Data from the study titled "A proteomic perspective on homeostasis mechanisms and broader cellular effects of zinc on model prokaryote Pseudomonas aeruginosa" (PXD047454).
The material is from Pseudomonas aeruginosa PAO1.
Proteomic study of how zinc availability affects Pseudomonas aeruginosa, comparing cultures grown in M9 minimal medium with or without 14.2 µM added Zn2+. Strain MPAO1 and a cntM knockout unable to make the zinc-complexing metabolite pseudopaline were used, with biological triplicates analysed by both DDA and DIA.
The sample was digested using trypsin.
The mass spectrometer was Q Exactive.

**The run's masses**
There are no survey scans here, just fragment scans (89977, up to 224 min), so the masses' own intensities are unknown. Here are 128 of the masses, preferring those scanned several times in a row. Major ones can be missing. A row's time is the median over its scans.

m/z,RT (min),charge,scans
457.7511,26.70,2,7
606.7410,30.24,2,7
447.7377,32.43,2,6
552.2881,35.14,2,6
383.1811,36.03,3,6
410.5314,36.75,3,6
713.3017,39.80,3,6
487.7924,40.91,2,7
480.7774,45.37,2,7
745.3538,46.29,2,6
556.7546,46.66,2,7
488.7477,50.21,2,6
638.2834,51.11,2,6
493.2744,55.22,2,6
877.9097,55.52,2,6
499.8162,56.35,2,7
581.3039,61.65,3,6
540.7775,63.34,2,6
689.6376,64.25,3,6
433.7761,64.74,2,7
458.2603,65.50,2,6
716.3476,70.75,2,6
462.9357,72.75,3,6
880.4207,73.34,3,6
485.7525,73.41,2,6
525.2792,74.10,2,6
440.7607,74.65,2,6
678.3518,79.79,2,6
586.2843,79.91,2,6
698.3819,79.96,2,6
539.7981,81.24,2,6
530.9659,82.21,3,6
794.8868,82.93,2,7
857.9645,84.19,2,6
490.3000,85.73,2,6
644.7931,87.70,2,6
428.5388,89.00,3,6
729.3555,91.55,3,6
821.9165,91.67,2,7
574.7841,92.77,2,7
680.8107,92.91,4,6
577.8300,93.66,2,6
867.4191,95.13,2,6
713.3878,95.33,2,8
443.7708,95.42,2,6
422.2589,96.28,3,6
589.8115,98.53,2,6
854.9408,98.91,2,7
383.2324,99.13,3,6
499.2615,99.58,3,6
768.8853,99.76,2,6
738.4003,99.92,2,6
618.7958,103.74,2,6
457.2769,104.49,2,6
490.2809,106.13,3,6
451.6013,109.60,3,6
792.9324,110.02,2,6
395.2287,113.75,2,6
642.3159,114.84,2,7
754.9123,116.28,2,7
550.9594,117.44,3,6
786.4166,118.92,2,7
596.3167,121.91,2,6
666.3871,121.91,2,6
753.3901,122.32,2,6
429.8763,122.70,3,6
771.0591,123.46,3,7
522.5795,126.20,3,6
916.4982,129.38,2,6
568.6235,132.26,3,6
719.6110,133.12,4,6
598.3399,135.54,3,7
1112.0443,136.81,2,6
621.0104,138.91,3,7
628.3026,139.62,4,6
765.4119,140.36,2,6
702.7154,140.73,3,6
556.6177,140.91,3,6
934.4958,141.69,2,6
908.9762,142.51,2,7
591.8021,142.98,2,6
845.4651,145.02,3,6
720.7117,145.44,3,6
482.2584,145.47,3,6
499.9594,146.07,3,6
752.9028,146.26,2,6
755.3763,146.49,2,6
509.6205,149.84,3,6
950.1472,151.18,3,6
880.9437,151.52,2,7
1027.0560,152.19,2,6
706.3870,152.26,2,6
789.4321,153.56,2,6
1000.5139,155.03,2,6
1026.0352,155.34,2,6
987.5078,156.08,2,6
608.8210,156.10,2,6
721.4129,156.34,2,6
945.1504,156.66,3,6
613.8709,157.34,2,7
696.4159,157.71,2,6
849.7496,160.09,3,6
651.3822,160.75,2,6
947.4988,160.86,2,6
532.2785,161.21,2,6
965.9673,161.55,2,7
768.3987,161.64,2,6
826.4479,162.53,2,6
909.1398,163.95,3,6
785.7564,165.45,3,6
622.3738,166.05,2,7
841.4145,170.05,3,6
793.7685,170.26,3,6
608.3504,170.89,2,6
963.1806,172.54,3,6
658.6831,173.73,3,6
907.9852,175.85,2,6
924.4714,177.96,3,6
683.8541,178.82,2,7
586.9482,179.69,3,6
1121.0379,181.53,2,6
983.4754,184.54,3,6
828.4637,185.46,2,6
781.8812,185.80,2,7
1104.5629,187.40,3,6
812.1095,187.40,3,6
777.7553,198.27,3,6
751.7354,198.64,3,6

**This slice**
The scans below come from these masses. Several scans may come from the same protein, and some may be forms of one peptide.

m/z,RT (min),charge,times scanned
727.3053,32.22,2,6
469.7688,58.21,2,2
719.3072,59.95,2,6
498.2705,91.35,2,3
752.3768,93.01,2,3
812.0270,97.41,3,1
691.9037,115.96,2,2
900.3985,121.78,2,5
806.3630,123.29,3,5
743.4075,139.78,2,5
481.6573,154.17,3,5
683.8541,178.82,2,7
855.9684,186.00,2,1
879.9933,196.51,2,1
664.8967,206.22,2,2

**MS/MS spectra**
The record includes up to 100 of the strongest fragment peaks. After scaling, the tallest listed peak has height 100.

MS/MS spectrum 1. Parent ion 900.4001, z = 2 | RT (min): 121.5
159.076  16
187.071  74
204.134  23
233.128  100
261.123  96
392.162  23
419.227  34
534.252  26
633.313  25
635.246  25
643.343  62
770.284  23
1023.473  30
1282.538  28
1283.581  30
Proposed peptide: DAAPYMQDFQVDTNGK
ID confidence: highly likely, 90%
Also possible: nothing close
Protein: Succinate dehydrogenase iron-sulfur subunit (sdhB, Q9I3D4)
Annotation: 204.134: y(2) | 419.227: y(4) | 534.252: y(5) | 633.313: y(6) | 1023.473: y(9) | 187.071: b(2) | 159.076: a(2) | 392.162: internal PYM | 635.246: internal PYMQD

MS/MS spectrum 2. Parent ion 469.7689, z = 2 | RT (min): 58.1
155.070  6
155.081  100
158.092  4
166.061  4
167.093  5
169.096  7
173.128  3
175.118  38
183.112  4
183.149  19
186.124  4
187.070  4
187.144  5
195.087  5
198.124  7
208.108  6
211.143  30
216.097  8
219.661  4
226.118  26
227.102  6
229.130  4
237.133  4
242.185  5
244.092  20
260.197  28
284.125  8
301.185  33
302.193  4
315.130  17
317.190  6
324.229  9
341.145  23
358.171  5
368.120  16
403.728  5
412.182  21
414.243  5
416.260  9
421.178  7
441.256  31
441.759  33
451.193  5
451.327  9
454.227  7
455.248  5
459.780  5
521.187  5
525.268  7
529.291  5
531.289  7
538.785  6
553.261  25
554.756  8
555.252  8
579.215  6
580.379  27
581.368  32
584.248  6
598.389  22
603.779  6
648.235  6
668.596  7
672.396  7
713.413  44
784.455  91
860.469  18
Proposed peptide: GPADQPLLK
ID confidence: almost certain, 99%
Also possible: nothing close
Protein: Apolipoprotein N-acyltransferase (lnt, Q9ZI86)
Annotation: 260.197: y(2) | 598.389: y(5) | 713.413: y(6) | 784.455: y(7) | 441.256: y(8)++ | 155.081: b(2) | 226.118: b(3) | 341.145: b(4) | 242.185: y(2)-H2O | 581.368: y(5)-NH3 | 208.108: b(3)-H2O | 451.193: b(5)-H2O | 198.124: a(3) | 169.096: internal PA | 183.149: internal PL-CO | 187.070: internal AD | 211.143: internal PL | 216.097: internal DQ-CO | 244.092: internal DQ | 284.125: internal PAD | 315.130: internal ADQ | 324.229: internal PLL | 412.182: internal PADQ | 454.227: internal DQPL | 441.759: y(8)++ iso1
Probably mixed in: GHPEYYQDVAAR (3+), giving 175.118: y(1) | 195.087: b(2) | 317.190: y(3) | 416.260: y(4) | 531.289: y(5) | 584.248: b(5)

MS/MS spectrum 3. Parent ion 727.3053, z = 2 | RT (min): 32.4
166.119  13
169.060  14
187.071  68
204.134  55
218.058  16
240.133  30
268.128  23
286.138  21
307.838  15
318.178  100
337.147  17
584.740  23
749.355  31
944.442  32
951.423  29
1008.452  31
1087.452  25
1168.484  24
Proposed peptide: EGVC(cam)GSDGM(ox)NINGK
ID confidence: almost certain, 99%
Also possible: nothing close
Protein: Succinate dehydrogenase iron-sulfur subunit (sdhB, Q9I3D4)
Annotation: 204.134: y(2) | 318.178: y(3) | 749.355: y(7) | 951.423: y(9) | 1008.452: y(10) | 1168.484: y(11) | 584.740: y(11)++ | 187.071: b(2) | 286.138: b(3) | 944.442: y(10)-CH4SO | 169.060: b(2)-H2O | 268.128: b(3)-H2O | 218.058: internal C(cam)G

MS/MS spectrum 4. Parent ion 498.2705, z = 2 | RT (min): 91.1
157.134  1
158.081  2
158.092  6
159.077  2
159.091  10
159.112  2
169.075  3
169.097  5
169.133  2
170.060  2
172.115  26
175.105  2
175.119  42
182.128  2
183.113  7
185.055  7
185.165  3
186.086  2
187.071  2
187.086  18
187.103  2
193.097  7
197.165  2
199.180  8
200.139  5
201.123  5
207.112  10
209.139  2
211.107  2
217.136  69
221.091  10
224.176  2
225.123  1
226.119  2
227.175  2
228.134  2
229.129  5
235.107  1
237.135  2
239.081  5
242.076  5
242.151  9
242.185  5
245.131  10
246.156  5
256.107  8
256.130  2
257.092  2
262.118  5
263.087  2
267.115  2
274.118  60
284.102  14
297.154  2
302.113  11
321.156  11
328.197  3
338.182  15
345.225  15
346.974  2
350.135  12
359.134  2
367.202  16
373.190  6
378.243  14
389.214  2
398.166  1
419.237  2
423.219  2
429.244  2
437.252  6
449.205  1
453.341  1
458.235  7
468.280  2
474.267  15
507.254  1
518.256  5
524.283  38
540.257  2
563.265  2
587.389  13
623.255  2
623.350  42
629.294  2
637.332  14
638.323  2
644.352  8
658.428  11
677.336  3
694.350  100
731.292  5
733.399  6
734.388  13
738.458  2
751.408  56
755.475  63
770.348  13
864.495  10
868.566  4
Proposed peptide: MLQVSVYR
ID confidence: almost certain, 99%
Also possible: nothing close
Protein: Succinate dehydrogenase iron-sulfur subunit (sdhB, Q9I3D4)
Annotation: 175.119: y(1) | 338.182: y(2) | 437.252: y(3) | 524.283: y(4) | 623.350: y(5) | 751.408: y(6) | 864.495: y(7) | 245.131: b(2) | 373.190: b(3) | 158.092: y(1)-NH3 | 321.156: y(2)-NH3 | 419.237: y(3)-H2O | 507.254: y(4)-NH3 | 733.399: y(6)-H2O | 734.388: y(6)-NH3 | 367.202: y(6)-H2O++ | 217.136: a(2)
Probably mixed in: DWGYEVAR (2+), giving 246.156: y(2) | 302.113: b(2) | 345.225: y(3) | 359.134: b(3) | 474.267: y(4) | 637.332: y(5) | 694.350: y(6)

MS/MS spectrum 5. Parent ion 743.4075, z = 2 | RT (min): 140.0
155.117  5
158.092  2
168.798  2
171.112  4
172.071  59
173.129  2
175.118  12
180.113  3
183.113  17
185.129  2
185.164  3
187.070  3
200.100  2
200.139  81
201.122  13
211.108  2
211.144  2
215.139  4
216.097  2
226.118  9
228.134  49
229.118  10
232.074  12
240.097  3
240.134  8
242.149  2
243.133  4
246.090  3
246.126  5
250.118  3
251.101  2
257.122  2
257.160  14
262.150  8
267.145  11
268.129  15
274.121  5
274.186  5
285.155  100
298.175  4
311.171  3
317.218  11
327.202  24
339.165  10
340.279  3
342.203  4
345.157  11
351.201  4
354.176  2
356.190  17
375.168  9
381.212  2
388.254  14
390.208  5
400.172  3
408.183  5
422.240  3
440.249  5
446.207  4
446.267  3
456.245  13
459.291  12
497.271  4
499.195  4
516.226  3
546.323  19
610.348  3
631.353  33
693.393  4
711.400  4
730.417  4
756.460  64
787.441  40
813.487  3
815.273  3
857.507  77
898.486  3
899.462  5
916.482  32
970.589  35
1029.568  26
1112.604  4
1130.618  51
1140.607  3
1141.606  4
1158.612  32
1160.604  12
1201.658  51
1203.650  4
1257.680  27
Proposed peptide: NGLAC(cam)ITPLSAAGLK
ID confidence: almost certain, 99%
Also possible: nothing close
Protein: Succinate dehydrogenase iron-sulfur subunit (sdhB, Q9I3D4)
Annotation: 317.218: y(3) | 388.254: y(4) | 459.291: y(5) | 546.323: y(6) | 756.460: y(8) | 857.507: y(9) | 970.589: y(10) | 1130.618: y(11) | 1201.658: y(12) | 172.071: b(2) | 285.155: b(3) | 356.190: b(4) | 516.226: b(5) | 1112.604: y(11)-H2O | 267.145: b(3)-H2O | 268.129: b(3)-NH3 | 339.165: b(4)-NH3 | 499.195: b(5)-NH3 | 257.160: a(3) | 171.112: internal GL | 173.129: internal LS-CO | 183.113: internal LS-H2O | 185.129: internal LA | 201.122: internal LS | 211.144: internal PL | 215.139: internal IT | 232.074: internal AC(cam) | 242.149: internal GLA | 246.126: internal C(cam)I-CO | 274.121: internal C(cam)I | 298.175: internal PLS | 345.157: internal LAC(cam) | 375.168: internal C(cam)IT | 440.249: internal PLSAA | 446.207: internal AC(cam)IT | 497.271: internal PLSAAG

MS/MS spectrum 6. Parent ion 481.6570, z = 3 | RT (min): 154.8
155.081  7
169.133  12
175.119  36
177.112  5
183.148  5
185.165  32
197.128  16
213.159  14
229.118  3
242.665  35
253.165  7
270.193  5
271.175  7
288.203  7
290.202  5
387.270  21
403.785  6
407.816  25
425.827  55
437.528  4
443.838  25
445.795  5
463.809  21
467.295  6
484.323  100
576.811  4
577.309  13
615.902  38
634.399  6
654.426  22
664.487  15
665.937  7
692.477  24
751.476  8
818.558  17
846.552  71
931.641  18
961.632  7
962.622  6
Proposed peptide: LVIRPLPGLPVIR
ID confidence: almost certain, 99%
Also possible: nothing close
Protein: Succinate dehydrogenase iron-sulfur subunit (sdhB, Q9I3D4)
Annotation: 175.119: y(1) | 288.203: y(2) | 387.270: y(3) | 484.323: y(4) | 242.665: y(4)++ | 654.426: y(6) | 751.476: y(7) | 615.902: y(11)++ | 213.159: b(2) | 290.202: b(5)++ | 692.477: b(6) | 846.552: b(8) | 270.193: y(2)-H2O | 271.175: y(2)-NH3 | 467.295: y(4)-NH3 | 185.165: a(2) | 664.487: a(6) | 818.558: a(8) | 155.081: internal PG | 169.133: internal PV-CO | 197.128: internal PV

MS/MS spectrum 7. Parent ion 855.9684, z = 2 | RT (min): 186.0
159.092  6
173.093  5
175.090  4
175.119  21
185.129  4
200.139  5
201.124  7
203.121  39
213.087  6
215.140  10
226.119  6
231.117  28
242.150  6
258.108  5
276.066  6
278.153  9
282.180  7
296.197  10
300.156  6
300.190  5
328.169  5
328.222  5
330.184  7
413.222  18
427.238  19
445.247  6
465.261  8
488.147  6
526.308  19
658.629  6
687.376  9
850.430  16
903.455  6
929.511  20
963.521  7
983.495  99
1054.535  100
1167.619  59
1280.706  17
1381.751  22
Proposed peptide: no peptide assigned

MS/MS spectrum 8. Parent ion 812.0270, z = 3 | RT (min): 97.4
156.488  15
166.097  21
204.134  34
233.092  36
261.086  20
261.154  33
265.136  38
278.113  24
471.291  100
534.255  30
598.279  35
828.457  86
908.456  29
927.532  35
Proposed peptide: YNPDKDAAPYM(ox)QDFQVDTNGK isolated at M+1
ID confidence: about even, 60%
Also possible: nothing close
Protein: Succinate dehydrogenase iron-sulfur subunit (sdhB, Q9I3D4), if the peptide is right
Annotation: 204.134: y(2) | 534.255: y(5) | 908.456: y(8) | 278.113: b(2) | 261.086: b(2)-NH3 | 598.279: internal PDKDAA

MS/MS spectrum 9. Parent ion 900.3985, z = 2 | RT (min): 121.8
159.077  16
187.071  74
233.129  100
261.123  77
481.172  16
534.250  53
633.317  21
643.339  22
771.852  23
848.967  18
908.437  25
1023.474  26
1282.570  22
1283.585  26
Same precursor as scan 1 and at about the same time. Shared peaks include scan 1's b(2), y(5), y(6) and y(9).
Proposed peptide: DAAPYMQDFQVDTNGK
ID confidence: highly likely, 90%
Also possible: nothing close
Protein: Succinate dehydrogenase iron-sulfur subunit (sdhB, Q9I3D4)
Annotation: 534.250: y(5) | 633.317: y(6) | 908.437: y(8) | 1023.474: y(9) | 1282.570: y(11) | 771.852: y(13)++ | 187.071: b(2) | 159.077: a(2) | 233.129: internal PY-CO | 261.123: internal PY

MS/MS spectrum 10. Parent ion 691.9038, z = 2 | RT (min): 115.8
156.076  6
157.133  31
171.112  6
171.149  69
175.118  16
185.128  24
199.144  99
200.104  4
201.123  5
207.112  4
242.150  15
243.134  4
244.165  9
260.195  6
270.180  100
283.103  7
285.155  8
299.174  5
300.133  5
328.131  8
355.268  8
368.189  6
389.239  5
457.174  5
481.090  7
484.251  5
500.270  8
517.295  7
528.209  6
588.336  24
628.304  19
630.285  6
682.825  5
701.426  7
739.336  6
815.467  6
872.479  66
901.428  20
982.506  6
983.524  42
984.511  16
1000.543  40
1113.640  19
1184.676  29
Proposed peptide: VVAIQGNIAQELK
ID confidence: almost certain, 99%
Also possible: nothing close
Protein: Apolipoprotein N-acyltransferase (lnt, Q9ZI86)
Annotation: 260.195: y(2) | 389.239: y(3) | 517.295: y(4) | 588.336: y(5) | 701.426: y(6) | 815.467: y(7) | 872.479: y(8) | 1000.543: y(9) | 1113.640: y(10) | 1184.676: y(11) | 199.144: b(2) | 270.180: b(3) | 500.270: y(4)-NH3 | 983.524: y(9)-NH3 | 171.149: a(2) | 157.133: internal AI-CO | 171.112: internal VA | 185.128: internal AI | 200.104: internal AQ | 242.150: internal IQ | 243.134: internal EL | 285.155: internal GNI | 299.174: internal IQG

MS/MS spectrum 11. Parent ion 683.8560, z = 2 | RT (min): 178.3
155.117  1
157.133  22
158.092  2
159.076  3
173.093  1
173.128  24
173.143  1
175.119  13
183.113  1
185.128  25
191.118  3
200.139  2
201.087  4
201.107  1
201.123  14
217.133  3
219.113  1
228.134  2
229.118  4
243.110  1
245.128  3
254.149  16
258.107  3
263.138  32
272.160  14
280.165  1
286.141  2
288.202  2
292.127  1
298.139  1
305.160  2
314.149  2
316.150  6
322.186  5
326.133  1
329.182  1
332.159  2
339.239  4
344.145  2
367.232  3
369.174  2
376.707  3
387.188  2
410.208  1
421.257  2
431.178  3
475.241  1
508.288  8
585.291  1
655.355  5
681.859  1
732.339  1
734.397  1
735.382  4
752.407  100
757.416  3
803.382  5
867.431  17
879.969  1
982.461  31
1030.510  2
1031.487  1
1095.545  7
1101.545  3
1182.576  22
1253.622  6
Proposed peptide: LASLDDPFSVFR
ID confidence: almost certain, 99%
Also possible: nothing close
Protein: Succinate dehydrogenase iron-sulfur subunit (sdhB, Q9I3D4)
Annotation: 175.119: y(1) | 322.186: y(2) | 421.257: y(3) | 508.288: y(4) | 655.355: y(5) | 752.407: y(6) | 376.707: y(6)++ | 867.431: y(7) | 982.461: y(8) | 1095.545: y(9) | 1182.576: y(10) | 1253.622: y(11) | 185.128: b(2) | 272.160: b(3) | 158.092: y(1)-NH3 | 305.160: y(2)-NH3 | 734.397: y(6)-H2O | 735.382: y(6)-NH3 | 254.149: b(3)-H2O | 367.232: b(4)-H2O | 157.133: a(2) | 159.076: internal AS | 173.128: internal SL-CO | 183.113: internal SL-H2O | 201.123: internal SL | 217.133: internal PF-CO | 229.118: internal LD | 245.128: internal PF | 298.139: internal SLD-H2O | 314.149: internal PFS-H2O | 316.150: internal SLD | 332.159: internal PFS | 344.145: internal LDD | 387.188: internal ASLD | 431.178: internal SLDD

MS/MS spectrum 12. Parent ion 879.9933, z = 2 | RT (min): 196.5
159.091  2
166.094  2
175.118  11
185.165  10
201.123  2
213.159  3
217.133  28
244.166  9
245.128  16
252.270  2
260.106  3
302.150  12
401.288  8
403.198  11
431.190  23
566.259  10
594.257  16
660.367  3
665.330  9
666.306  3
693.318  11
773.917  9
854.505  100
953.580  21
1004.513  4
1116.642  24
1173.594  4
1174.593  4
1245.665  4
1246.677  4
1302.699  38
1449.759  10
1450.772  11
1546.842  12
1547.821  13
Proposed peptide: LVPFGEYVPLQDLLR
ID confidence: almost certain, 99%
Also possible: nothing close
Protein: Apolipoprotein N-acyltransferase (lnt, Q9ZI86)
Annotation: 175.118: y(1) | 401.288: y(3) | 854.505: y(7) | 953.580: y(8) | 1116.642: y(9) | 1245.665: y(10) | 1302.699: y(11) | 1449.759: y(12) | 1546.842: y(13) | 773.917: y(13)++ | 213.159: b(2) | 185.165: a(2) | 217.133: internal PF-CO | 245.128: internal PF | 302.150: internal PFG | 431.190: internal PFGE | 594.257: internal PFGEY | 693.318: internal PFGEYV | 1246.677: y(10) iso1 | 1450.772: y(12) iso1

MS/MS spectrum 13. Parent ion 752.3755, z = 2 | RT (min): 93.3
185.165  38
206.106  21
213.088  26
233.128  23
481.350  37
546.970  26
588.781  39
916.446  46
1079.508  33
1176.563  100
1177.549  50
Proposed peptide: VIDPYGGQADLEAR
ID confidence: about even, 60%
Also possible: nothing close
Protein: Multifunctional CCA protein (cca, Q9I5V3), if the peptide is right
Annotation: 916.446: y(9) | 1079.508: y(10) | 1176.563: y(11) | 588.781: y(11)++ | 185.165: a(2) | 213.088: internal DP

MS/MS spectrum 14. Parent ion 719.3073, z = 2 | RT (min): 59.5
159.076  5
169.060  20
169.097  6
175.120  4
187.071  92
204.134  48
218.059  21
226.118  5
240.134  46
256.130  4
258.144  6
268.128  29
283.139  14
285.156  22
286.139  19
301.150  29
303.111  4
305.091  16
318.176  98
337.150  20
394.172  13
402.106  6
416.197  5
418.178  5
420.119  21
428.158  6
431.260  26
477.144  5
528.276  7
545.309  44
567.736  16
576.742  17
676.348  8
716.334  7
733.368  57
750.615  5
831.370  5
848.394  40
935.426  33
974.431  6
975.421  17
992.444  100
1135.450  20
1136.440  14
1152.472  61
Against scan 3, the neutral mass is about 16.00 Da lighter. Shared peaks include that scan's b(2), b(3), y(2) and y(3). Shifted by that mass, divided by the ion's charge: that scan's y(7) to 733.368, y(9) to 935.426, y(10) to 992.444, y(11) to 1152.472, y(11)++ to 576.742.
Proposed peptide: EGVC(cam)GSDGMNINGK
ID confidence: almost certain, 99%
Also possible: nothing close
Protein: Succinate dehydrogenase iron-sulfur subunit (sdhB, Q9I3D4)
Annotation: 204.134: y(2) | 318.176: y(3) | 431.260: y(4) | 545.309: y(5) | 676.348: y(6) | 733.368: y(7) | 848.394: y(8) | 935.426: y(9) | 992.444: y(10) | 1152.472: y(11) | 576.742: y(11)++ | 187.071: b(2) | 286.139: b(3) | 301.150: y(3)-NH3 | 528.276: y(5)-NH3 | 716.334: y(7)-NH3 | 831.370: y(8)-NH3 | 974.431: y(10)-H2O | 975.421: y(10)-NH3 | 1135.450: y(11)-NH3 | 567.736: y(11)-H2O++ | 169.060: b(2)-H2O | 268.128: b(3)-H2O | 428.158: b(4)-H2O | 159.076: a(2) | 258.144: a(3) | 218.059: internal C(cam)G | 285.156: internal ING | 303.111: internal GMN | 305.091: internal C(cam)GS | 416.197: internal GMNI | 420.119: internal C(cam)GSD

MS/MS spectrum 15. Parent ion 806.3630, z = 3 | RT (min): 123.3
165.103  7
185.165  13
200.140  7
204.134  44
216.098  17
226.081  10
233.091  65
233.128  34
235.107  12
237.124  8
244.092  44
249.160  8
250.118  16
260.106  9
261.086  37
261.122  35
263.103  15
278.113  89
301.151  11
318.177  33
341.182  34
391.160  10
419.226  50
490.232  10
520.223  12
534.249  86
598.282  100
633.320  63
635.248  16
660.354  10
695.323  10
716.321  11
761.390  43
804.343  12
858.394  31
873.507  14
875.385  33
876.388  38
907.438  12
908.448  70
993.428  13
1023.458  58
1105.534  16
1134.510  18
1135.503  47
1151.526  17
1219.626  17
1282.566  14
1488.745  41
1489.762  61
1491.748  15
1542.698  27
Relative to scan 1, this peptide measures about 617.28 Da heavier. The peaks in common include that scan's y(2), y(4), y(5), y(6) and y(9). Shifted by that mass: scan 1's b(2) to 804.343 (b(7) here).
Proposed peptide: YNPDKDAAPYMQDFQVDTNGK
ID confidence: almost certain, 99%
Also possible: nothing close
Protein: Succinate dehydrogenase iron-sulfur subunit (sdhB, Q9I3D4)
Annotation: 204.134: y(2) | 318.177: y(3) | 419.226: y(4) | 534.249: y(5) | 633.320: y(6) | 761.390: y(7) | 908.448: y(8) | 1023.458: y(9) | 1151.526: y(10) | 1282.566: y(11) | 1542.698: y(13) | 278.113: b(2) | 804.343: b(7) | 875.385: b(8) | 1135.503: b(10) | 301.151: y(3)-NH3 | 1134.510: y(10)-NH3 | 260.106: b(2)-H2O | 261.086: b(2)-NH3 | 250.118: a(2) | 216.098: internal TN | 233.128: internal PY-CO | 235.107: internal DF-CO | 244.092: internal QD | 261.122: internal PY | 263.103: internal DF | 341.182: internal PDK | 391.160: internal QDF | 490.232: internal DFQV | 520.223: internal PYMQ | 598.282: internal PDKDAA | 635.248: internal PYMQD

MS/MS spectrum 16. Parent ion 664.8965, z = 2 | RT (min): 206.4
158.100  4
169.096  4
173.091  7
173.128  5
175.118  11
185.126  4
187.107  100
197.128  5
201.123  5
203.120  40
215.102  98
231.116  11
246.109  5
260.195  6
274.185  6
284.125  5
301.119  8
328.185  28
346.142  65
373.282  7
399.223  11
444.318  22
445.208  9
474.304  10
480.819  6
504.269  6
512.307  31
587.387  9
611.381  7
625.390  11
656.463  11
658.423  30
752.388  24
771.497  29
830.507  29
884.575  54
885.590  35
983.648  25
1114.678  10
Proposed peptide: DVMVLDVLALIK
ID confidence: almost certain, 99%
Also possible: nothing close
Protein: Succinate dehydrogenase iron-sulfur subunit (sdhB, Q9I3D4)
Annotation: 260.195: y(2) | 373.282: y(3) | 444.318: y(4) | 656.463: y(6) | 771.497: y(7) | 884.575: y(8) | 983.648: y(9) | 1114.678: y(10) | 215.102: b(2) | 346.142: b(3) | 445.208: b(4) | 187.107: a(2) | 185.126: internal LA | 203.120: internal VM-CO | 231.116: internal VM | 328.185: internal VLD | 399.223: internal DVLA
Probably mixed in: TGSLGDVMAESITAALTVVR (3+), giving 175.118: y(1) | 246.109: b(3) | 274.185: y(2) | 474.304: y(4) | 587.387: y(5) | 658.423: y(6) | 830.507: y(8)

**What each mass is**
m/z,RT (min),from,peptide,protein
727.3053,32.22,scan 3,EGVC(cam)GSDGM(ox)NINGK,sdhB
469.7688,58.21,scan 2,GPADQPLLK,lnt
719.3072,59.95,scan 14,EGVC(cam)GSDGMNINGK,sdhB
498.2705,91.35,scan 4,MLQVSVYR,sdhB
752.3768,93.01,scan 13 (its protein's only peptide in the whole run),VIDPYGGQADLEAR (uncertain),"cca, if the peptide is right (rests on one peptide)"
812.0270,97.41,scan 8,YNPDKDAAPYM(ox)QDFQVDTNGK isolated at M+1 (uncertain),"sdhB, if the peptide is right"
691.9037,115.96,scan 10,VVAIQGNIAQELK,lnt
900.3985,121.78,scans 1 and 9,DAAPYMQDFQVDTNGK,sdhB
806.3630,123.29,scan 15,YNPDKDAAPYMQDFQVDTNGK,sdhB
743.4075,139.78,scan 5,NGLAC(cam)ITPLSAAGLK,sdhB
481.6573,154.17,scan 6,LVIRPLPGLPVIR,sdhB
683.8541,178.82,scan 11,LASLDDPFSVFR,sdhB
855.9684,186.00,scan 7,unknown,-
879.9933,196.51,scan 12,LVPFGEYVPLQDLLR,lnt
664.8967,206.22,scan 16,DVMVLDVLALIK,sdhB

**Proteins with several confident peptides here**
- Scans 1, 3, 4, 5, 6, 9, 11, 14, 15 and 16: 8 peptides of Succinate dehydrogenase iron-sulfur subunit (sdhB, Q9I3D4). These scans cover residues 1-41, 55-83, 87-99 and 191-202 of its 235 residues. Scan 8 may belong here too.
- Scans 2, 10 and 12: 3 peptides of Apolipoprotein N-acyltransferase (lnt, Q9ZI86). These scans cover residues 227-239, 333-347 and 363-371 of its 511 residues.